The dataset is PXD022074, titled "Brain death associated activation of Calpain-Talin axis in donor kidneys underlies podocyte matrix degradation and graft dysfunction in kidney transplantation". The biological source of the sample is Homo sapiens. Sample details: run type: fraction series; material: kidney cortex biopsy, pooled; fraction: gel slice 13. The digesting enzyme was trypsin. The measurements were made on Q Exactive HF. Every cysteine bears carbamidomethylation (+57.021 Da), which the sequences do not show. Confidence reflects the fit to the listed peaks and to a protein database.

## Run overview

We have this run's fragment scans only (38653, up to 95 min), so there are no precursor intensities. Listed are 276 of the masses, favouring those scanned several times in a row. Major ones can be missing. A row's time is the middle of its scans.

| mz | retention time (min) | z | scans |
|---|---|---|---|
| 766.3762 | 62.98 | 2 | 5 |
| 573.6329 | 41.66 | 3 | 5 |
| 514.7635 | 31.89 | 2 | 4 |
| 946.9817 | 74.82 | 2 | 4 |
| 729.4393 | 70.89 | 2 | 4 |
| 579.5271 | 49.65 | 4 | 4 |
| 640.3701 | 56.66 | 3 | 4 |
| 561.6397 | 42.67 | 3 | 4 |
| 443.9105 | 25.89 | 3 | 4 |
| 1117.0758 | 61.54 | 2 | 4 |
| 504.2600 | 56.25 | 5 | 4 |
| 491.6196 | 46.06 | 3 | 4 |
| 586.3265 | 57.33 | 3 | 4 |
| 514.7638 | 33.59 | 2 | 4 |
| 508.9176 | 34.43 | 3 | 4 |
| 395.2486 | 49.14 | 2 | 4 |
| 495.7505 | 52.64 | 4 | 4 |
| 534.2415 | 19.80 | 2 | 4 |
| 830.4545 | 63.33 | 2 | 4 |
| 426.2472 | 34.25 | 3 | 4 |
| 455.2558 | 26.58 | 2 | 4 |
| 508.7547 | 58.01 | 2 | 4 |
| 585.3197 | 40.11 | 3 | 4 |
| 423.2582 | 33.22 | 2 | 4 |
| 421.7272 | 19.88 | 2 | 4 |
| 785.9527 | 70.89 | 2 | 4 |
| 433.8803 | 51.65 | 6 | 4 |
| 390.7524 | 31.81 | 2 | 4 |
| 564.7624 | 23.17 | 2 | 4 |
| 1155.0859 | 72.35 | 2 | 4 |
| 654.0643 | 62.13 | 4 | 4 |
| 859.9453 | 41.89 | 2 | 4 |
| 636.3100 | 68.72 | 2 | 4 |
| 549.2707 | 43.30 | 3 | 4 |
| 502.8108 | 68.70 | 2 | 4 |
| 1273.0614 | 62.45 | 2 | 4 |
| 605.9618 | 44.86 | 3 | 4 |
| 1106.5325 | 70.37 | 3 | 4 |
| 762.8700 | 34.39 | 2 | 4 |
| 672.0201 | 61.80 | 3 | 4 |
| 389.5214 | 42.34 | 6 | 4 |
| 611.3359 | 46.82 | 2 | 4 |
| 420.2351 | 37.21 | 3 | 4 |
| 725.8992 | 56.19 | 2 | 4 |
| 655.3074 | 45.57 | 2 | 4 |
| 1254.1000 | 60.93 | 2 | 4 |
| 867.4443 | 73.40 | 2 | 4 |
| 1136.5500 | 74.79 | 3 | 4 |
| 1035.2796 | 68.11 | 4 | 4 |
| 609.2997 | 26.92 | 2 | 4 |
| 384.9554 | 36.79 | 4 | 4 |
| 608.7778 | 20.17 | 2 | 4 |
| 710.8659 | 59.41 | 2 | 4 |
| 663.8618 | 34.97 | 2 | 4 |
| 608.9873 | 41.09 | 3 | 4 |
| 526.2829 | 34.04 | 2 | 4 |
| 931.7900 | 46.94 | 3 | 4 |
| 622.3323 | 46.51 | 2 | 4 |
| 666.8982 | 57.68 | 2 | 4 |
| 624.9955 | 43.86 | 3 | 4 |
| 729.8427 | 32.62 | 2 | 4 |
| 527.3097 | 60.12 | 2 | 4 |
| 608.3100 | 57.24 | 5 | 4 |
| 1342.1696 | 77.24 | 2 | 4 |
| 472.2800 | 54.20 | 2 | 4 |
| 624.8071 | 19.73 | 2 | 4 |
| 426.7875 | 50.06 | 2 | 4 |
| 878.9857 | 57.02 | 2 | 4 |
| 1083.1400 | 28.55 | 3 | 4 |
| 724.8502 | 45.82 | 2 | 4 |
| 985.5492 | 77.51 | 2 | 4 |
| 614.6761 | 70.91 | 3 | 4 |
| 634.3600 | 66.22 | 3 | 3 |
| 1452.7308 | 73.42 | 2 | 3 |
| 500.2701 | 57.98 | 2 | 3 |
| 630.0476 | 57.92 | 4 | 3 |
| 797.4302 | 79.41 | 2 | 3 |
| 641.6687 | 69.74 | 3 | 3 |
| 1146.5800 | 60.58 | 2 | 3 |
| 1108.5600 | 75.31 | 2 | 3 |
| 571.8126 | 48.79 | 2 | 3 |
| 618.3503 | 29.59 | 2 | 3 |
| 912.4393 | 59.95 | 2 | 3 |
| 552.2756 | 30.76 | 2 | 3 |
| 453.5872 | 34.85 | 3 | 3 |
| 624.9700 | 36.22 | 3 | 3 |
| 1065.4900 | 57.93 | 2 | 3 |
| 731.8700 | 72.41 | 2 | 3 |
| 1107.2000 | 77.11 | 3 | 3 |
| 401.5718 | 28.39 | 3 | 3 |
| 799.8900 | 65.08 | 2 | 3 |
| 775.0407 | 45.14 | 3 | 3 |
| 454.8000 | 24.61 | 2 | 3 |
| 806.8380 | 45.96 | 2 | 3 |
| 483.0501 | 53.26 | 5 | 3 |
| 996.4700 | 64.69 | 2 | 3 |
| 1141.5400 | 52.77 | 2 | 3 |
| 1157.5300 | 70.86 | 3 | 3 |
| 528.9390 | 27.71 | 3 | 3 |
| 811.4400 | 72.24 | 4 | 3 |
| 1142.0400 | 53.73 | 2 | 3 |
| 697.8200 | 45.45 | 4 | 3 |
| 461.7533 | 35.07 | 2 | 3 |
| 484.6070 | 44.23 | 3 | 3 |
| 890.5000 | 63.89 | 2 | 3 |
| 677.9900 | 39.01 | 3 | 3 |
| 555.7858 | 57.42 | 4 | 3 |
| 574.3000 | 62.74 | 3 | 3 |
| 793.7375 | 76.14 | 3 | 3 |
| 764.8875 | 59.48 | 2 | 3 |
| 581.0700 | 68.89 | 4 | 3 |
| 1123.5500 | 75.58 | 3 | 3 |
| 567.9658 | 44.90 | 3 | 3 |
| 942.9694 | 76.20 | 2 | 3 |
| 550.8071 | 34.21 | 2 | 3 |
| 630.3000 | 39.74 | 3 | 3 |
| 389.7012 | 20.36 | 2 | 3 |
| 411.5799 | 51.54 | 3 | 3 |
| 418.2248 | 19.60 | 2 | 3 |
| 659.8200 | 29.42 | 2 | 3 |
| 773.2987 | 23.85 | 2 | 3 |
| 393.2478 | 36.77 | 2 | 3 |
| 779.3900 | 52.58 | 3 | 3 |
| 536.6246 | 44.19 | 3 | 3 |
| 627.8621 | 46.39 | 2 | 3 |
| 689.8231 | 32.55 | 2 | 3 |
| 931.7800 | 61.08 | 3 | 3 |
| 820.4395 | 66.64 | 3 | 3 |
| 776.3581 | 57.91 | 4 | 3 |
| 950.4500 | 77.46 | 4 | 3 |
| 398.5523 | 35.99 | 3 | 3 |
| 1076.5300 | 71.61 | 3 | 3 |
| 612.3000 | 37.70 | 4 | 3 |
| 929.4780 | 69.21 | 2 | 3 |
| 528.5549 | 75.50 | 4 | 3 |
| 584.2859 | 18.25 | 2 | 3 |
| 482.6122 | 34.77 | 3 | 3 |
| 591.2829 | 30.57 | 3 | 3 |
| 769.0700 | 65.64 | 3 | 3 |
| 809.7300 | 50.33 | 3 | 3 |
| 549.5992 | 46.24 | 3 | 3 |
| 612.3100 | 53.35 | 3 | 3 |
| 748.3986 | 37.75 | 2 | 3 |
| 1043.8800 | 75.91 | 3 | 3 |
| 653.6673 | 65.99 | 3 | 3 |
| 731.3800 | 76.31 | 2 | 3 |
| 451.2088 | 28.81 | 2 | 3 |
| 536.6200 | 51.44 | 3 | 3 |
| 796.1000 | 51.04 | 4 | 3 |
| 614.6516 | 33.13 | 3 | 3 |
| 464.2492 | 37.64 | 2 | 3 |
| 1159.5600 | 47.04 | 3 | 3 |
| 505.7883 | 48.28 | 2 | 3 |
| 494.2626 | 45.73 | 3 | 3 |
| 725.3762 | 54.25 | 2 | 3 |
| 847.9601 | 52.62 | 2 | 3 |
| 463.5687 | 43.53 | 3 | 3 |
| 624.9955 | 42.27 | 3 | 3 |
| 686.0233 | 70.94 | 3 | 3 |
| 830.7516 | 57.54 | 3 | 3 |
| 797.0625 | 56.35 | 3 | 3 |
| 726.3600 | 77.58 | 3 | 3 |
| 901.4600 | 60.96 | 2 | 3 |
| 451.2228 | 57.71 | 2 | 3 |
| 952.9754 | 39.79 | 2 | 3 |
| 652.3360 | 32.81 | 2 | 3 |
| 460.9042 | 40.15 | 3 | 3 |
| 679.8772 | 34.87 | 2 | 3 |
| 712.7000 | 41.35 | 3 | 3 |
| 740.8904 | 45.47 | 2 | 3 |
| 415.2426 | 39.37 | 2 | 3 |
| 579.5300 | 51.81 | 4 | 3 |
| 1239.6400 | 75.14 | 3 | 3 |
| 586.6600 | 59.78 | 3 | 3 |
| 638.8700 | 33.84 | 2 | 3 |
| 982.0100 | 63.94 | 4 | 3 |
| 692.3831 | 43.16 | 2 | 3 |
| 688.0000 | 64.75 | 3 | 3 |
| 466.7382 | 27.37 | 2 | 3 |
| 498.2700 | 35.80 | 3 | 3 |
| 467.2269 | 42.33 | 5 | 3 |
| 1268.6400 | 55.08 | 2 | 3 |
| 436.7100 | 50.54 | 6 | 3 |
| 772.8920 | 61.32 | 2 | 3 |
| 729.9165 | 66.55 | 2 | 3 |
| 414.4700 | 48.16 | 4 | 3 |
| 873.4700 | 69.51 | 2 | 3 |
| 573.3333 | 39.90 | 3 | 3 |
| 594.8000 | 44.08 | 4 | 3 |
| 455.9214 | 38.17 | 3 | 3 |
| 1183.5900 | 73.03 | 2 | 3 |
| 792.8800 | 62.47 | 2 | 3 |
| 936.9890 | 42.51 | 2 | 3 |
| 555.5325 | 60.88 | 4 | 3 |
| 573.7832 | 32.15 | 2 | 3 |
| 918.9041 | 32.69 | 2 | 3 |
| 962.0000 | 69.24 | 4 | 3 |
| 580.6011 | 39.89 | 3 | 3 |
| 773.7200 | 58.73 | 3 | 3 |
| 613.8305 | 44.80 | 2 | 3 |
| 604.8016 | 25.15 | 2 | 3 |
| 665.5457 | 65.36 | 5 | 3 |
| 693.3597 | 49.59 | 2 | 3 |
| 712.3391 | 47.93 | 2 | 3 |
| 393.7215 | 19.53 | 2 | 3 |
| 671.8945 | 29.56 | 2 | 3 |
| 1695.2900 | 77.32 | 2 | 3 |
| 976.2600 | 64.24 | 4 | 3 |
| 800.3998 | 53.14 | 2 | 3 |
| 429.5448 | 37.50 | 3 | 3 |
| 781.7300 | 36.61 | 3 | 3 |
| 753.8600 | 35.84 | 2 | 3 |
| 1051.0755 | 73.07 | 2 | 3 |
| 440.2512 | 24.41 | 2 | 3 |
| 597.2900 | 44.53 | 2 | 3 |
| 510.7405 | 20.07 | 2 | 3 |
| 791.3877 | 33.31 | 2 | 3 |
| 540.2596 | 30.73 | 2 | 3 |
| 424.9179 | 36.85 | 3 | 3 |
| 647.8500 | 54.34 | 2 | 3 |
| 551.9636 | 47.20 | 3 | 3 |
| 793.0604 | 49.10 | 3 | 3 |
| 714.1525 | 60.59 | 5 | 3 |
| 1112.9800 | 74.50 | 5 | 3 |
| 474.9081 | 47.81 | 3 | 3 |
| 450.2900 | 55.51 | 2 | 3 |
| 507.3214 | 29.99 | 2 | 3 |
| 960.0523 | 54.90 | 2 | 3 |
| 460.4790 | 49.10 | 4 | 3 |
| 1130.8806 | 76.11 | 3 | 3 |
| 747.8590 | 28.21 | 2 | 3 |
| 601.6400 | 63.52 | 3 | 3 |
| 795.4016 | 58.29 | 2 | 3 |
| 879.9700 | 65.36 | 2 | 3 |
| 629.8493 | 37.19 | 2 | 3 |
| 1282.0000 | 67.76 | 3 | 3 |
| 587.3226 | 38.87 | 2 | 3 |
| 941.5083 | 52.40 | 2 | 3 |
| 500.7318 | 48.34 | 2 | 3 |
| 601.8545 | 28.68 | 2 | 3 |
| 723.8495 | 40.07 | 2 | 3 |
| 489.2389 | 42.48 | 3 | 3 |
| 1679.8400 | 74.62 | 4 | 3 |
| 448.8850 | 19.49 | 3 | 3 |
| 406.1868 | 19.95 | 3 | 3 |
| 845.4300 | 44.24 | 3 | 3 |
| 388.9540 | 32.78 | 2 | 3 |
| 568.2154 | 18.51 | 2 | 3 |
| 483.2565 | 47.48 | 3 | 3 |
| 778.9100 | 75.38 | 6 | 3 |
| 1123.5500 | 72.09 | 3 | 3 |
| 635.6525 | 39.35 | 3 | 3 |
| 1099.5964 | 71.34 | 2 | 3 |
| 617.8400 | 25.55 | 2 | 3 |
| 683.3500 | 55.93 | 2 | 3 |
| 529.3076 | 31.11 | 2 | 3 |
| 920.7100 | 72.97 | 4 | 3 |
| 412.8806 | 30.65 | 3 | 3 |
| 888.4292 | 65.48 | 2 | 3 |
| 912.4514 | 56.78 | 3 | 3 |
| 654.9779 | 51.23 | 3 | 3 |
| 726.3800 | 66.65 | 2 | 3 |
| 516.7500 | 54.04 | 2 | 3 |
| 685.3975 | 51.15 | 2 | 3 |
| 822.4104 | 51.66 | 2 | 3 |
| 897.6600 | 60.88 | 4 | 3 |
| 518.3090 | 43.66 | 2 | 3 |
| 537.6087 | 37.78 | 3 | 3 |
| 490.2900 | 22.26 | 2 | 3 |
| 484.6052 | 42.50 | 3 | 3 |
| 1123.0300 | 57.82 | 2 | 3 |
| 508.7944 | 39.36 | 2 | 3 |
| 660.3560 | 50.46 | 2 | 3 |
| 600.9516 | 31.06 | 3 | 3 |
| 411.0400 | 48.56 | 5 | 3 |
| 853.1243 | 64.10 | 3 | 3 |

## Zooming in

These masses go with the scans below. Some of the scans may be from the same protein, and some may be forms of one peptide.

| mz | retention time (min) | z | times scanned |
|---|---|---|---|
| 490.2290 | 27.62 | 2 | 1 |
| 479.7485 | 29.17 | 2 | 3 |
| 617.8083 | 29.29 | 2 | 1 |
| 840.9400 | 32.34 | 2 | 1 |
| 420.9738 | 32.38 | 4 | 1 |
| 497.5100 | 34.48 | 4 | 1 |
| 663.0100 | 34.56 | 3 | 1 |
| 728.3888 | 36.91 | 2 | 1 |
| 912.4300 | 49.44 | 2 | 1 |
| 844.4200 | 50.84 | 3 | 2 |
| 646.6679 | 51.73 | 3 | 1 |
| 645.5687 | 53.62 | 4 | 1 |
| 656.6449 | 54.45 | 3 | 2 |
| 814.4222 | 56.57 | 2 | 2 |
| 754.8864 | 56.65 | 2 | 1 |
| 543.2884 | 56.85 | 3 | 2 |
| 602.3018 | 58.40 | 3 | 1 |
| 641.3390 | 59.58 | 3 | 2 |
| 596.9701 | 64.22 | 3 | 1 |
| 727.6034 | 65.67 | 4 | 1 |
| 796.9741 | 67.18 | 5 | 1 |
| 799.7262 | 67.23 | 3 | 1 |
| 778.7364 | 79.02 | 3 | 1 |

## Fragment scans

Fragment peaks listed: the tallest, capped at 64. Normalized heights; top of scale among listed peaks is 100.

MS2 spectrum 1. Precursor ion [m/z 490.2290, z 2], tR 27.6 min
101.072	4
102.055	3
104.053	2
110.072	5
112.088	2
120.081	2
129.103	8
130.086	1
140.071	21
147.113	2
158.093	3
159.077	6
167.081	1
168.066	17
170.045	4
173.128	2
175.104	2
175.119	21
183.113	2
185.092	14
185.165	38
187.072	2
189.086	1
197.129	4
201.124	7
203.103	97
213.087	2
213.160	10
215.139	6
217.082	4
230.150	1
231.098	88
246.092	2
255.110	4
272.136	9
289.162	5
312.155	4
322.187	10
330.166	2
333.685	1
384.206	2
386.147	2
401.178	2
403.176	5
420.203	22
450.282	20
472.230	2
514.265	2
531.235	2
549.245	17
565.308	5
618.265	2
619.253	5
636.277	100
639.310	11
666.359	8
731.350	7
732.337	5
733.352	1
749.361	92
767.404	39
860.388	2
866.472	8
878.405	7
Annotation: 175.119 y1 +R, 289.162 y2 +N, 420.203 y3 +M, 549.245 y4 +E, 636.277 y5 +S, 749.361 y6 +I, 878.405 y7 +E, 231.098 b2 +TE, 158.093 y1-17, 272.136 y2-17, 403.176 y3-17, 531.235 y4-18, 618.265 y5-18, 619.253 y5-17, 731.350 y6-18, 732.337 y6-17, 860.388 y7-18, 213.087 b2-18, 203.103 a2, 173.128 int IS-28, 183.113 int IS-18, 189.086 int SE-28, 201.124 int IS, 217.082 int SE, 246.092 int MN, 312.155 int EIS-18, 330.166 int EIS, 102.055 imm(E), 104.053 imm(M), 112.088 imm(R-17)
Possible sequences:
1) TEISEMNR - very high

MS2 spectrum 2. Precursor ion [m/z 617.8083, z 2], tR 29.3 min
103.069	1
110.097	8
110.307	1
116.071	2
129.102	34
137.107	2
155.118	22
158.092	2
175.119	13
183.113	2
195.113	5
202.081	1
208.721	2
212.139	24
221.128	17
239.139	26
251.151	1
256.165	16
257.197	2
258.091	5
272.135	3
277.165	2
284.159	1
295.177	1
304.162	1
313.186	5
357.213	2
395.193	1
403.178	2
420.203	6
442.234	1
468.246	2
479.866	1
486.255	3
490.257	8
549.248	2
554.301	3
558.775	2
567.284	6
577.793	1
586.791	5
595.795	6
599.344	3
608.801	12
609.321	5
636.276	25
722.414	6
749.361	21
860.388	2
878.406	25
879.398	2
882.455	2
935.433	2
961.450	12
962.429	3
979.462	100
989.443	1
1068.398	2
Annotation: -
Possible sequences: no reliable match

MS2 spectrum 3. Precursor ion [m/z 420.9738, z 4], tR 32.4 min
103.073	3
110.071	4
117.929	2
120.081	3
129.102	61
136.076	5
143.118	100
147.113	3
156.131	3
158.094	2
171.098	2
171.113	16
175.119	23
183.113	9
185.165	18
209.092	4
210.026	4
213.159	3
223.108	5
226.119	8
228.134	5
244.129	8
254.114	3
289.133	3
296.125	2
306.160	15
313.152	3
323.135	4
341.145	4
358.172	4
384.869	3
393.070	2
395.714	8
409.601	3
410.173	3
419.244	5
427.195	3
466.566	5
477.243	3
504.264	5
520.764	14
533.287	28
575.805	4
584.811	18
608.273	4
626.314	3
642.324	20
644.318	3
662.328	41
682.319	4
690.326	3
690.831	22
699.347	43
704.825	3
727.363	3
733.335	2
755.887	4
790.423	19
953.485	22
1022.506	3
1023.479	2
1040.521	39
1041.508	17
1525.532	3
Annotation: 175.119 y1 +R, 306.160 y2 +M, 419.244 y3 +I, 533.287 y4 +N, 662.328 y5 +E, 790.423 y6 +K, 395.714 y6^2, 953.485 y7 +Y, 477.243 y7^2, 1040.521 y8 +S, 520.764 y8^2, 584.811 y9^2 +K, 642.324 y10^2 +D, 699.347 y11^2 +N, 466.566 y11^3, 755.887 y12^2 +I, 504.264 y12^3, 171.113 b2 +AV, 158.094 y1-17, 289.133 y2-17, 644.318 y5-18, 1022.506 y8-18, 575.805 y9-18^2, 690.831 y11-17^2, 143.118 a2, 185.165 int VI-28, 213.159 int VI, 228.134 int IN, 244.129 int DK, 358.172 int NDK, 136.076 imm(Y)
Possible sequences:
1) AVINDKSYKENIMR - very high

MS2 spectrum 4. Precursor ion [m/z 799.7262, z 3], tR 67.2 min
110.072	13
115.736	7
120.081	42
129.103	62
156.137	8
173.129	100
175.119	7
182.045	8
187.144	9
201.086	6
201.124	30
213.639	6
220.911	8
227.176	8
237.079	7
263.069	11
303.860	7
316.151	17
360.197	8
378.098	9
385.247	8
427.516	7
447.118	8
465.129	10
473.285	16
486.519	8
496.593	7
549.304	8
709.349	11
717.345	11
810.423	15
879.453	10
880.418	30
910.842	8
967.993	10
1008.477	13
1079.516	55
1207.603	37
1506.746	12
Annotation: 175.119 y1 +R, 360.197 y3 +AN, 473.285 y4 +I, 717.345 y6 +ED, 880.418 y7 +Y, 1008.477 y8 +Q, 1079.516 y9 +A, 1207.603 y10 +K, 1506.746 y13 +AEV, 810.423 y14^2 +I, 967.993 y17^2 +DSI, 201.124 b2 +SL, 316.151 b3 +D, 709.349 y12-18^2, 173.129 a2, 201.086 int AE, 227.176 int II, 263.069 int DM(+15.99), 378.098 int DM(+15.99)D, 385.247 int SIIA, 465.129 int DM(+15.99)DS
Possible sequences:
1) SLDM(+15.99)DSIIAEVKAQYEDIANR - very high

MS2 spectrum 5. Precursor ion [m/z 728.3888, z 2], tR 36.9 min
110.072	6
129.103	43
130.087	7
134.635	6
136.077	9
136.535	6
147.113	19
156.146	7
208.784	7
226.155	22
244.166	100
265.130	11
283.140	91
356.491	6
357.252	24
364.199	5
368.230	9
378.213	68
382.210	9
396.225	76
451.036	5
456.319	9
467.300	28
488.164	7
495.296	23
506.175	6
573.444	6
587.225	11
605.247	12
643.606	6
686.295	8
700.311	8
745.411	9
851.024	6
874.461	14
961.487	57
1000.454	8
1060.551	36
Annotation: 147.113 y1 +K, 244.166 y2 +P, 357.252 y3 +L, 456.319 y4 +V, 745.411 y7 +SSD, 874.461 y8 +E, 961.487 y9 +S, 1060.551 y10 +V, 283.140 b3 +D(-18.01)GK, 396.225 b4 +L, 495.296 b5 +V, 1000.454 b10, 129.103 y1-18, 130.087 y1-17, 226.155 y2-18, 364.199 y7-18^2, 265.130 b3-18, 378.213 b4-18, 368.230 a4, 467.300 a5
Possible sequences:
1) D(-18.01)GKLVSESSDVLPK - high

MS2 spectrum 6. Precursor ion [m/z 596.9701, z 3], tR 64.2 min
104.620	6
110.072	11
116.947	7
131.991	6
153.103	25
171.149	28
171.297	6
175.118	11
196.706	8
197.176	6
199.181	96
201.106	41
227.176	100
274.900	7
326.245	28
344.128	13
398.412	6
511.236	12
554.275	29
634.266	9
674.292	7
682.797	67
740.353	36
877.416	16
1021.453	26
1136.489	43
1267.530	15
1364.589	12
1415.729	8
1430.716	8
Annotation: 175.118 y1 +R, 554.275 y4 +FTM, 740.353 y5 +W, 877.416 y6 +H, 1021.453 y8 +GS, 511.236 y8^2, 1136.489 y9 +D, 1267.530 y10 +M, 634.266 y10^2, 1364.589 y11 +P, 682.797 y11^2, 227.176 b2 +LL, 326.245 b3 +V, 674.292 y11-17^2, 199.181 a2, 344.128 int PMD, 110.072 imm(H)
Possible sequences:
1) LLVVPMDGSHWFTMR - very high

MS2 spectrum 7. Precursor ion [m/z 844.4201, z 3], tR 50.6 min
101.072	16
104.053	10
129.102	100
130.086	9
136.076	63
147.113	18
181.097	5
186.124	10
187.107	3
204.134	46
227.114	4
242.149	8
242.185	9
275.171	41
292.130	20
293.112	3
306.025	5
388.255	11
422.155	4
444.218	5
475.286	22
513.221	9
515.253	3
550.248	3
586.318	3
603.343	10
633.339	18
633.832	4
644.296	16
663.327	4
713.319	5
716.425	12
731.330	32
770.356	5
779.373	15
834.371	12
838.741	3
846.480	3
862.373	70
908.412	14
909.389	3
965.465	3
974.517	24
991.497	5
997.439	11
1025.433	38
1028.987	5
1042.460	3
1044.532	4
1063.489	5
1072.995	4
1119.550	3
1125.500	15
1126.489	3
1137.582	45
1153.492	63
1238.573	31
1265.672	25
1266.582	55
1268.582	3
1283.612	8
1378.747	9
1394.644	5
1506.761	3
Annotation: 147.113 y1 +K, 204.134 y2 +G, 275.171 y3 +A, 388.255 y4 +L, 475.286 y5 +S, 603.343 y6 +Q, 716.425 y7 +L, 974.517 y9 +EE, 1137.582 y10 +Y, 1265.672 y11 +K, 633.339 y11^2, 1378.747 y12 +I, 1044.532 y18^2, 444.218 b4, 515.253 b5 +A, 644.296 b6 +E, 731.330 b7 +S, 862.373 b8 +M, 1025.433 b9 +Y, 513.221 b9^2, 1153.492 b10 +Q, 1266.582 b11 +I, 779.373 b13^2 +KY, 908.412 b15^2 +EE, 1028.987 b17^2 +LQ, 129.102 y1-18, 130.086 y1-17, 186.124 y2-18, 187.107 y2-17, 586.318 y6-17, 227.114 b2-17, 713.319 b7-18, 770.356 b13-18^2, 1063.489 b18-18^2, 834.371 a8, 997.439 a9, 1125.500 a10, 1238.573 a11, 838.741 precursor-17^3, 242.149 int QI, 242.185 int IK, 292.130 int YQ, 293.112 int YE, 422.155 int YEE, 550.248 int KYEE, 101.072 imm(Q), 104.053 imm(M), 136.076 imm(Y)
Possible sequences:
1) SRAEAESMYQIKYEELQSLAGK - very high

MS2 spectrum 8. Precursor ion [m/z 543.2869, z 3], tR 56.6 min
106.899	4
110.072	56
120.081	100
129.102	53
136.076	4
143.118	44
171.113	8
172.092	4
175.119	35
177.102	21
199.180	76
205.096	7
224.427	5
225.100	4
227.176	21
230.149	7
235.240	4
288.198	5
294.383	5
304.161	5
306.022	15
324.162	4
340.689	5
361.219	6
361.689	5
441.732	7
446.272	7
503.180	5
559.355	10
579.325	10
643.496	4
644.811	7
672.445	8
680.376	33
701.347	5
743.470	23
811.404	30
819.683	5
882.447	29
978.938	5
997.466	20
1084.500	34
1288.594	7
Annotation: 175.119 y1 +R, 304.161 y2 +E, 579.325 y4 +FK, 680.376 y5 +T, 340.689 y5^2, 811.404 y6 +M, 882.447 y7 +A, 441.732 y7^2, 997.466 y8 +D, 1084.500 y9 +S, 1288.594 y11 +GF, 644.811 y11^2, 701.347 y12^2 +L, 227.176 b2 +LL, 199.180 a2, 143.118 int LG-28, 171.113 int LG, 177.102 int GF-28, 205.096 int GF, 120.081 imm(F)
Possible sequences:
1) LLLGFSDAMTFKER - low
2) ILLGFSDAMTFKER - low
The I/L forms fit the peaks equally well.

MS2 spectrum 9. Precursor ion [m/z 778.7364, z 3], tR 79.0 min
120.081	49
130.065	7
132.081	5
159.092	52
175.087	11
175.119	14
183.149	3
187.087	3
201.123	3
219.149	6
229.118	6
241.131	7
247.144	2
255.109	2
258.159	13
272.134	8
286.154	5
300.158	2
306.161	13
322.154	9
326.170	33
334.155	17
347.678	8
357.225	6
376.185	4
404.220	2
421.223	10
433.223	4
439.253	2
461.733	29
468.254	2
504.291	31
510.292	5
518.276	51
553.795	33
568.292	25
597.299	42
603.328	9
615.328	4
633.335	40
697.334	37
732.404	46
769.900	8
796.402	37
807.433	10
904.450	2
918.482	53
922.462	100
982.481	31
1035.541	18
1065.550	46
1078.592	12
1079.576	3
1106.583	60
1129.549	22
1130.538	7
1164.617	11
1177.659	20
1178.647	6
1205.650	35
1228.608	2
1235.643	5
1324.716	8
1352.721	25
Annotation: 175.119 y1 +R, 322.154 y2 +M(+15.99), 421.223 y3 +V, 568.292 y4 +F, 697.334 y5 +E, 796.402 y6 +V, 982.481 y7 +W, 1129.549 y8 +F, 1228.608 y9 +V, 272.134 b2 +DR, 468.254 b4 +PV, 597.299 b5 +E, 347.678 b6^2 +P, 807.433 b7 +L, 404.220 b7^2, 922.462 b8 +D, 461.733 b8^2, 1035.541 b9 +L, 518.276 b9^2, 1106.583 b10 +A, 553.795 b10^2, 1205.650 b11 +V, 603.328 b11^2, 1352.721 b12 +F, 769.900 b13^2 +W, 357.225 y3-64, 504.291 y4-64, 633.335 y5-64, 732.404 y6-64, 918.482 y7-64, 1065.550 y8-64, 1164.617 y9-64, 255.109 b2-17, 904.450 b8-18, 1078.592 a10, 1177.659 a11, 1324.716 a12, 201.123 int VE-28, 219.149 int VF-28, 229.118 int VE, 247.144 int VF, 258.159 int WV-28, 286.154 int WV, 306.161 int FW-28, 326.170 int PVE, 334.155 int FW, 376.185 int VEF, 433.223 int VFW, 439.253 int VEPL, 510.292 int PLDLA, 120.081 imm(F), 159.092 imm(W)
Possible sequences:
1) DRPVEPLDLAVFWVEFVM(+15.99)R - very high

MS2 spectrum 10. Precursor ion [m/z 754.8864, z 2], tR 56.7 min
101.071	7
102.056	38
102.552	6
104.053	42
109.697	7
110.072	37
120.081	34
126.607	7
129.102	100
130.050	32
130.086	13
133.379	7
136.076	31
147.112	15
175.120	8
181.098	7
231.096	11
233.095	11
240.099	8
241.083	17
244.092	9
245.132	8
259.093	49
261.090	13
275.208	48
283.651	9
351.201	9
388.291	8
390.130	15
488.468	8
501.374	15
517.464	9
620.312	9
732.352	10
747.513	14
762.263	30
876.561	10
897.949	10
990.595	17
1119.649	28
Annotation: 147.112 y1 +K, 275.208 y2 +K, 388.291 y3 +I, 501.374 y4 +L, 747.513 y6 +FV, 876.561 y7 +E, 990.595 y8 +N, 1119.649 y9 +E, 130.050 b1 +(+27.99)-T, 259.093 b2 +E, 390.130 b3 +M, 762.263 b6 +ENE, 129.102 y1-18, 130.086 y1-17, 241.083 b2-18, 102.056 a1, 231.096 a2, 233.095 int EM-28, 244.092 int EN, 261.090 int EM, 104.053 imm(M), 120.081 imm(F)
Possible sequences:
1) (+27.99)-TEMENEFVLIKK - high

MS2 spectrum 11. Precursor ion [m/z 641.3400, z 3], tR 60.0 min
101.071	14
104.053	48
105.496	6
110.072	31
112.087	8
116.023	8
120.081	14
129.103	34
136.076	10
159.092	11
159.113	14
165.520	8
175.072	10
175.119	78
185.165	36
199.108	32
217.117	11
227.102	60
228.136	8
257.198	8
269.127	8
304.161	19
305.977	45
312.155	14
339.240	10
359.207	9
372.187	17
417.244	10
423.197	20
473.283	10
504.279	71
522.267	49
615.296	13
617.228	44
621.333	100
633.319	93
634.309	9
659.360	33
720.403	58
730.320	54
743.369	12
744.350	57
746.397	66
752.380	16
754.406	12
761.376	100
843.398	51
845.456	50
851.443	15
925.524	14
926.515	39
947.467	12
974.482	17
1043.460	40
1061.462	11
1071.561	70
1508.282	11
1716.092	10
Annotation: 175.119 y1 +R, 473.283 y4 +QLG, 659.360 y5 +W, 746.397 y6 +S, 845.456 y7 +V, 1071.561 y9 +PE, 423.197 b4, 522.267 b5 +V, 621.333 b6 +V, 720.403 b7 +V, 851.443 b8 +M, 101.071 imm(Q), 104.053 imm(M), 110.072 imm(H), 112.087 imm(R-17), 159.092 imm(W)
Possible sequences:
1) GHEVVVVMPEVSWQLGR - very high

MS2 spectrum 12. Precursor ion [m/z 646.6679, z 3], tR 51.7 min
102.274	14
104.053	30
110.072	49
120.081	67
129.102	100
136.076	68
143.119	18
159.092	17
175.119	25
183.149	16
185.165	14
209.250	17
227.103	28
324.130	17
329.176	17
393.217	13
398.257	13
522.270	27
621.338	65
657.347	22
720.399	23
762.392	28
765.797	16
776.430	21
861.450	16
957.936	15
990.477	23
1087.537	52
Relative to scan 11, this peptide measures about 15.98 Da heavier. Shared peaks include scan 11's b5, b6, b7 and y1. Moved by the same mass: scan 11's y6 to 762.392, y7 to 861.450, y9 to 1087.537.
Annotation: 175.119 y1 +R, 762.392 y6, 861.450 y7 +V, 1087.537 y9 +PE, 324.130 b3 +GHE, 522.270 b5 +VV, 621.338 b6 +V, 720.399 b7 +V, 227.103 int PE, 104.053 imm(M), 110.072 imm(H), 159.092 imm(W)
Possible sequences:
1) GHEVVVVMPEVSW(+15.99)QLGR - moderate

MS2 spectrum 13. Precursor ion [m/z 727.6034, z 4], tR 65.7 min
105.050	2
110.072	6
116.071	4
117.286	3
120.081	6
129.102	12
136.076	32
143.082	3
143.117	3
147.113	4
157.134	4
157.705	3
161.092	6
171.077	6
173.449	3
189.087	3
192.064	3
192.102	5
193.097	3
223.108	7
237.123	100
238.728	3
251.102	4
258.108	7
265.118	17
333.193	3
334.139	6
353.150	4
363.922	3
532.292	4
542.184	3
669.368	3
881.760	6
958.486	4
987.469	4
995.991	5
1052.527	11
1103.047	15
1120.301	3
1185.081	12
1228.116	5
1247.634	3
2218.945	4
Annotation: 147.113 y1 +K, 333.193 y2 +W, 532.292 y4 +AQ, 958.486 y8, 995.991 y16^2, 1052.527 y17^2 +L, 1103.047 y18^2 +T, 1228.116 y20^2 +SY, 881.760 y22^3 +ST, 265.118 b2 +TY, 129.102 y1-18, 987.469 y16-17^2, 334.139 b3-18, 237.123 a2, 161.092 int ST-28, 171.077 int ST-18, 189.087 int ST, 223.108 int YS-28, 251.102 int YS, 110.072 imm(H), 120.081 imm(F), 136.076 imm(Y)
Possible sequences:
1) TYSTSYTLEDLDREFKAFAHAQWK - high

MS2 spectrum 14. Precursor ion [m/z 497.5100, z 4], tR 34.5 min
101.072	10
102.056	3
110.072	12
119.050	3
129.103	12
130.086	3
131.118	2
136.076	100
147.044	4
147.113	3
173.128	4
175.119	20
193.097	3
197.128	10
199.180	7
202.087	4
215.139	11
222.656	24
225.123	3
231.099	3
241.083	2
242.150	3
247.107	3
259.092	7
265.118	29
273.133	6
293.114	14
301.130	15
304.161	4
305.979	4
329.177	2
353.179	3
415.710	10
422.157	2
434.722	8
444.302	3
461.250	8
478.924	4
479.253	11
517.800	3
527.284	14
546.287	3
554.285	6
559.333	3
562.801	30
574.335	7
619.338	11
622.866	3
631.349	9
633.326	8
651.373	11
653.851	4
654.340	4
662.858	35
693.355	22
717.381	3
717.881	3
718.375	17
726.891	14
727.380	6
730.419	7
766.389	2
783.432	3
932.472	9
Annotation: 175.119 y1 +R, 444.302 y3 +LR, 222.656 y3^2, 559.333 y4 +D, 434.722 y7^2 +HGD, 527.284 y9^2 +GK, 562.801 y10^2 +A, 619.338 y11^2 +L, 662.858 y12^2 +S, 726.891 y13^2 +Q, 783.432 y14^2 +L, 293.114 b2 +YE, 422.157 b3 +E, 554.285 y10-17^2, 653.851 y12-18^2, 654.340 y12-17^2, 717.881 y13-18^2, 718.375 y13-17^2, 265.118 a2, 231.099 int EE-28, 241.083 int EE-18, 242.150 int LQ, 259.092 int EE, 101.072 imm(Q), 102.056 imm(E), 110.072 imm(H), 136.076 imm(Y)
Possible sequences:
1) YEELQSLAGKHGDDLRR - high

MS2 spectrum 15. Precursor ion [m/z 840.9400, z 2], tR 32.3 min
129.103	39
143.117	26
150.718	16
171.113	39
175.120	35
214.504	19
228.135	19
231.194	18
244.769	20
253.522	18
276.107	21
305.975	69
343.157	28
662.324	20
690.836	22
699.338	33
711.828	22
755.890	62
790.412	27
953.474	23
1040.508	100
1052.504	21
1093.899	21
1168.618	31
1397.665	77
The same neutral mass as scan 3, in a different charge state and at about the same time. Shared peaks include scan 3's b2, y1, y5, y6, y7, y8, y11^2 and y12^2.
Annotation: 175.120 y1 +R, 662.324 y5, 790.412 y6 +K, 953.474 y7 +Y, 1040.508 y8 +S, 1168.618 y9 +K, 1397.665 y11 +ND, 699.338 y11^2, 755.890 y12^2 +I, 171.113 b2 +AV, 690.836 y11-17^2, 143.117 a2, 343.157 int IND
Possible sequences:
1) AVINDKSYKENIMR - very high

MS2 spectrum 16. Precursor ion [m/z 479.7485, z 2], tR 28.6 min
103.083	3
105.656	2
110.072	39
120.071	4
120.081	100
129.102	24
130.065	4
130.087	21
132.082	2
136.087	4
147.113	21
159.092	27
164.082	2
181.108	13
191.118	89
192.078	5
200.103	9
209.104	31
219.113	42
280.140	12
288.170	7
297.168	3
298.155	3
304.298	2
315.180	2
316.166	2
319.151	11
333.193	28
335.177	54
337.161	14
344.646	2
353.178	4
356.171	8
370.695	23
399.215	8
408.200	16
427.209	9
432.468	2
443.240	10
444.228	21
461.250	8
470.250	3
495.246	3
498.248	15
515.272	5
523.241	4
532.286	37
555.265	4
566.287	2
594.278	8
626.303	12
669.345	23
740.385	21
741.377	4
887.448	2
Compared with scan 13, this peptide measures about 1948.90 Da lighter. Shared peaks include that scan's y1, y2 and y4.
Annotation: 147.113 y1 +K, 333.193 y2 +W, 461.250 y3 +Q, 532.286 y4 +A, 669.345 y5 +H, 335.177 y5^2, 740.385 y6 +A, 370.695 y6^2, 887.448 y7 +F, 444.228 y7^2, 219.113 b2 +AF, 427.209 b4 +AH, 498.248 b5 +A, 626.303 b6 +Q, 129.102 y1-18, 130.087 y1-17, 315.180 y2-18, 316.166 y2-17, 443.240 y3-18, 191.118 a2, 399.215 a4, 470.250 a5, 181.108 int AH-28, 200.103 int AQ, 209.104 int AH, 280.140 int AHA, 337.161 int HAQ, 356.171 int FAH, 408.200 int AHAQ, 523.241 int HAQW, 110.072 imm(H), 120.081 imm(F), 159.092 imm(W)
Possible sequences:
1) AFAHAQWK - very high

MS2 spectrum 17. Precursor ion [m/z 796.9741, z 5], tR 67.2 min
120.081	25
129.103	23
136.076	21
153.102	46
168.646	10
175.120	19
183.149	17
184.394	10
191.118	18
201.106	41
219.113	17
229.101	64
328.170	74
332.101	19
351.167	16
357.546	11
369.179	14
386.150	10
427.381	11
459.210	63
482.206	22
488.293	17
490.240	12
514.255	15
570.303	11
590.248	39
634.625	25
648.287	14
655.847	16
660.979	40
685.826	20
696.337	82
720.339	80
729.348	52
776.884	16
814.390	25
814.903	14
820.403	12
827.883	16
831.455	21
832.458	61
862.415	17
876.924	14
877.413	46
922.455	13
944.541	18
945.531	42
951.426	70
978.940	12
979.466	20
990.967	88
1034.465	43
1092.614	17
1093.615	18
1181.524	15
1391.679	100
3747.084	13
Annotation: 175.120 y1 +R, 488.293 y4 +NAK, 862.415 y7 +QMD, 1034.465 y9 +GD, 1181.524 y10 +F, 1391.679 y12 +PL, 696.337 y12^2, 876.924 y15^2 +VMM, 990.967 y17^2 +PM, 660.979 y17^3, 219.113 b2 +AF, 570.303 b5 +ITH, 922.455 b9, 979.466 b10 +G, 490.240 b10^2, 685.826 b13^2 +VYE, 729.348 b14^2 +S, 951.426 b18^2, 634.625 b18^3, 201.106 b2-18, 720.339 b14-18^2, 776.884 b15-18^2, 191.118 a2, 229.101 int PM, 328.170 int VPM, 332.101 int CNG, 459.210 int PMVM, 590.248 int PMVMM, 120.081 imm(F), 136.076 imm(Y)
Possible sequences:
1) AFITHAGSHGVYESICNGVPMVMMPLFGDQMDNAKR - high

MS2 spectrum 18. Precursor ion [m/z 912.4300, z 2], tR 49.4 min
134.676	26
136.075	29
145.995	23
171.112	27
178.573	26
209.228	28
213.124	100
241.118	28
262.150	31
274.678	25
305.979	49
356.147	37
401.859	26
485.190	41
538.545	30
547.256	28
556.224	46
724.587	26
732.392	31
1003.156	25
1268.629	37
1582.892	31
Annotation: 262.150 y2 +SR, 732.392 y6, 1268.629 y10, 241.118 b2 +(+26.02)-DV, 356.147 b3 +D, 485.190 b4 +E, 556.224 b5 +A, 213.124 a2, 136.075 imm(Y)
Possible sequences:
1) (+26.02)-DVDEAYMNKVELESR - low

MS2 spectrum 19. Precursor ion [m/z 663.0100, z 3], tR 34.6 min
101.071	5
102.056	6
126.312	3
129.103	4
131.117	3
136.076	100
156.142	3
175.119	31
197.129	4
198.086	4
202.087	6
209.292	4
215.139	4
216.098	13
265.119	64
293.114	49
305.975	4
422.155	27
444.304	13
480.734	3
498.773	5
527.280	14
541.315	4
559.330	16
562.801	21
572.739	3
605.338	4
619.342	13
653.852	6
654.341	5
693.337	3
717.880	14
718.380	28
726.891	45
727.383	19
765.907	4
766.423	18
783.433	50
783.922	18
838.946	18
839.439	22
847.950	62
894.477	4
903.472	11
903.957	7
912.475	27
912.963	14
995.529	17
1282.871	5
The same neutral mass as scan 14, at another charge and at about the same time. Recurring here: that scan's y1, y3, y4, y9^2, y10^2, y11^2, y13^2 and y14^2.
Annotation: 175.119 y1 +R, 444.304 y3 +LR, 559.330 y4 +D, 498.773 y8^2, 527.280 y9^2 +G, 562.801 y10^2 +A, 619.342 y11^2 +L, 726.891 y13^2 +QS, 783.433 y14^2 +L, 847.950 y15^2 +E, 912.475 y16^2 +E, 293.114 b2 +YE, 422.155 b3 +E, 541.315 y4-18, 653.852 y12-18^2, 654.341 y12-17^2, 717.880 y13-18^2, 718.380 y13-17^2, 838.946 y15-18^2, 839.439 y15-17^2, 903.472 y16-18^2, 903.957 y16-17^2, 265.119 a2, 198.086 int QS-18, 216.098 int QS, 101.071 imm(Q), 102.056 imm(E), 136.076 imm(Y)
Possible sequences:
1) YEELQSLAGKHGDDLRR - high

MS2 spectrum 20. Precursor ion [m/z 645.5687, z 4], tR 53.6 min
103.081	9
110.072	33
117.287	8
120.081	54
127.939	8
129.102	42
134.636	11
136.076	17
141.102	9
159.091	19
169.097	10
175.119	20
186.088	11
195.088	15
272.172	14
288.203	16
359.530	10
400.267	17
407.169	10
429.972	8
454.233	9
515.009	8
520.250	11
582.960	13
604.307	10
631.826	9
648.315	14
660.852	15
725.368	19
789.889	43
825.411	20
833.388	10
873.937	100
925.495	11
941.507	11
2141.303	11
Annotation: 175.119 y1 +R, 288.203 y2 +L, 604.307 y10^2, 660.852 y11^2 +I, 725.368 y12^2 +E, 789.889 y13^2 +E, 825.411 y14^2 +A, 873.937 y15^2 +P, 582.960 y15^3, 195.088 b2 +GH, 407.169 b4 +PD, 520.250 b5 +L, 648.315 b6 +Q, 833.388 b8 +GQ, 141.102 int PA-28, 169.097 int PA, 186.088 int QG, 454.233 int PDLQ, 110.072 imm(H), 120.081 imm(F)
Possible sequences:
1) GHPDLQGQPAEEIFESVGDRELR - very high

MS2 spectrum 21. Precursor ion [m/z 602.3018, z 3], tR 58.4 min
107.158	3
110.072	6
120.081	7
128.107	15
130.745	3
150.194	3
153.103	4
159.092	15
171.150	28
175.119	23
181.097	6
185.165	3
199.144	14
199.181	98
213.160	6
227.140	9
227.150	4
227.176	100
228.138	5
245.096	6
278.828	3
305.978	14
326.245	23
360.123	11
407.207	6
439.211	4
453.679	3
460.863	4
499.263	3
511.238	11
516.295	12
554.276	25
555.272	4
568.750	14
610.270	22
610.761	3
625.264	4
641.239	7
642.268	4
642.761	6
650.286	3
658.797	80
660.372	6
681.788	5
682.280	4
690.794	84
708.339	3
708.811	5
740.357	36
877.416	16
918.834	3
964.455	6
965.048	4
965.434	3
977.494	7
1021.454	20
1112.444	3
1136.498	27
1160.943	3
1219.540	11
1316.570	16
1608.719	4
Relative to scan 6, this peptide measures about 16.00 Da heavier. Shared peaks include scan 6's b2, b3, y1, y4, y5, y6, y8^2 and y9. Moved by the same mass, divided by the ion's charge: that scan's y10^2 to 642.268, y11^2 to 690.794.
Annotation: 175.119 y1 +R, 407.207 y3 +TM, 554.276 y4 +F, 740.357 y5 +W, 877.416 y6 +H, 439.211 y6^2, 964.455 y7 +S, 511.238 y8^2 +G, 1136.498 y9 +D, 568.750 y9^2, 642.268 y10^2 +M(+15.99), 690.794 y11^2 +P, 227.176 b2 +LL, 326.245 b3 +V, 1219.540 y10-64, 610.270 y10-64^2, 658.797 y11-64^2, 681.788 y11-18^2, 682.280 y11-17^2, 199.181 a2, 171.150 int VV-28, 185.165 int LV-28, 199.144 int VV, 213.160 int LV, 245.096 int PM(+15.99), 360.123 int PM(+15.99)D, 641.239 int PM(+15.99)DGSH, 110.072 imm(H), 120.081 imm(F), 159.092 imm(W)
Possible sequences:
1) LLVVPM(+15.99)DGSHWFTMR - very high

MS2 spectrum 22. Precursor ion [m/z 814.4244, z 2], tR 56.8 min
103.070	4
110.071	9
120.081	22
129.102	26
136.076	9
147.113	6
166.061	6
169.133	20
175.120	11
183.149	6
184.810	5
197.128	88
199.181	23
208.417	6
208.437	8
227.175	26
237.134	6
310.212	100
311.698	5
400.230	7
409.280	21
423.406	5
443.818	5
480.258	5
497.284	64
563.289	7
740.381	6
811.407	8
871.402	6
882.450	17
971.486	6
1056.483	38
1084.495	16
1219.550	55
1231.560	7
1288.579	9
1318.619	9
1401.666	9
Annotation: 175.120 y1 +R, 811.407 y6, 882.450 y7 +A, 1084.495 y9 +SD, 1231.560 y10 +F, 1288.579 y11 +G, 1401.666 y12 +L, 227.175 b2 +LL, 199.181 a2, 120.081 imm(F)
Possible sequences:
1) LLLGFSDAMTFKER - low
2) ILLGFSDAMTFKER - low
The I/L forms fit the peaks equally well.

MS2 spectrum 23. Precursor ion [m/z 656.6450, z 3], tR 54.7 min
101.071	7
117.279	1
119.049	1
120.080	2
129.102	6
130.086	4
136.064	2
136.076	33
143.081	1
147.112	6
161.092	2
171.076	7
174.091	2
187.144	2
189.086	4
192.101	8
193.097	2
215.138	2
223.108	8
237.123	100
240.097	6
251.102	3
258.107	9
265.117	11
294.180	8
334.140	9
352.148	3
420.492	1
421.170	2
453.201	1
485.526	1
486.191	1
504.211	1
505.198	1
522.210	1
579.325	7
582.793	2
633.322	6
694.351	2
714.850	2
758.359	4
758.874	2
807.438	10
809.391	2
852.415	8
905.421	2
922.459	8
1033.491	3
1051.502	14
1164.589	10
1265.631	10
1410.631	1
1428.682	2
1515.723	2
Against scan 13, this peptide measures about 939.47 Da lighter. Recurring here: scan 13's b2 and y1. Shifted by that mass, divided by the ion's charge: scan 13's y17^2 to 582.793 (y9^2 here), y18^2 to 633.322 (y10^2 here).
Annotation: 147.112 y1 +K, 294.180 y2 +F, 579.325 y4 +RE, 694.351 y5 +D, 807.438 y6 +L, 922.459 y7 +D, 1051.502 y8 +E, 1164.589 y9 +L, 582.793 y9^2, 1265.631 y10 +T, 633.322 y10^2, 1428.682 y11 +Y, 714.850 y11^2, 1515.723 y12 +S, 758.359 y12^2, 852.415 y14^2 +ST, 265.117 b2 +TY, 352.148 b3 +S, 453.201 b4 +T, 129.102 y1-18, 130.086 y1-17, 905.421 y7-17, 1033.491 y8-18, 334.140 b3-18, 522.210 b5-18, 237.123 a2, 161.092 int ST-28, 171.076 int ST-18, 187.144 int TL-28, 189.086 int ST, 215.138 int TL, 223.108 int YS-28, 251.102 int YS, 120.080 imm(F), 136.076 imm(Y)
Possible sequences:
1) TYSTSYTLEDLDREFK - very high

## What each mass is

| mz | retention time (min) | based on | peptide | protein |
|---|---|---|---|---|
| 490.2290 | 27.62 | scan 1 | TEISEMNR | KRT8 (or a close relative) |
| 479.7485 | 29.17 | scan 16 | AFAHAQWK | UGT1A9 |
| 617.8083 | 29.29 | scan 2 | unassigned | - |
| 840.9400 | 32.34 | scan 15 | AVINDKSYKENIMR | UGT1A9 (or a close relative) |
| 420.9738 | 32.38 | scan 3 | AVINDKSYKENIMR | UGT1A9 (or a close relative) |
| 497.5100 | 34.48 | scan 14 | YEELQSLAGKHGDDLRR | KRT8 (or a close relative) |
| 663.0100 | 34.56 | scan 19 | YEELQSLAGKHGDDLRR | KRT8 (or a close relative) |
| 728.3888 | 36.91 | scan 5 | D(-18.01)GKLVSESSDVLPK | KRT8 (or a close relative) |
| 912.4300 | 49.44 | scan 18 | (+26.02)-DVDEAYMNKVELESR (only a guess) | KRT8 (or a close relative), if the peptide is right |
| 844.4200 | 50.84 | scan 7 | SRAEAESMYQIKYEELQSLAGK | KRT8 (or a close relative) |
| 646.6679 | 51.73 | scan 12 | GHEVVVVMPEVSW(+15.99)QLGR (uncertain) | UGT1A9 (or a close relative), if the peptide is right |
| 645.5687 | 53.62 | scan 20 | GHPDLQGQPAEEIFESVGDRELR | LMAN1 |
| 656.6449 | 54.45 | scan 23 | TYSTSYTLEDLDREFK | UGT1A9 |
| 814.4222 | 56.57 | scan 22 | LLLGFSDAMTFKER (I or L uncertain) | UGT1A9 (or a close relative) |
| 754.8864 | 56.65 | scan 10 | (+27.99)-TEMENEFVLIKK | KRT8 (or a close relative) |
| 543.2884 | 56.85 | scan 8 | LLLGFSDAMTFKER (I or L uncertain) | UGT1A9 (or a close relative) |
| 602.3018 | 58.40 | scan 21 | LLVVPM(+15.99)DGSHWFTMR | UGT1A9 |
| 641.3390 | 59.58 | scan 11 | GHEVVVVMPEVSWQLGR | UGT1A9 (or a close relative) |
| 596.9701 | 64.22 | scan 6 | LLVVPMDGSHWFTMR | UGT1A9 |
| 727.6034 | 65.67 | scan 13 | TYSTSYTLEDLDREFKAFAHAQWK | UGT1A9 |
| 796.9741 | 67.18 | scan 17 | AFITHAGSHGVYESICNGVPMVMMPLFGDQMDNAKR | UGT1A9 (or a close relative) |
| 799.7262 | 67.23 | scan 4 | SLDM(+15.99)DSIIAEVKAQYEDIANR | KRT8 (or a close relative) |
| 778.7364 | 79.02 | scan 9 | DRPVEPLDLAVFWVEFVM(+15.99)R | UGT1A9 (or a close relative) |

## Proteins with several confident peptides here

- Scans 1, 4, 5, 7, 10, 14 and 19: 6 peptides of Keratin, type II cytoskeletal 8 (KRT8, P05787). These scans cover residues 187-198, 253-302, 305-312 and 470-483 of its 483 residues. Scan 18 may belong here too.
- Scans 3, 6, 8, 9, 11, 13, 15, 16, 17, 21, 22 and 23: 9 peptides of UDP-glucuronosyltransferase 1A9 (UGT1A9, O60656). These scans cover residues 28-42, 52-68, 76-99, 193-206, 365-400, 426-439 and 446-464 of its 530 residues. 5 of the peptides could also come from a close relative. Scan 12 may belong here too.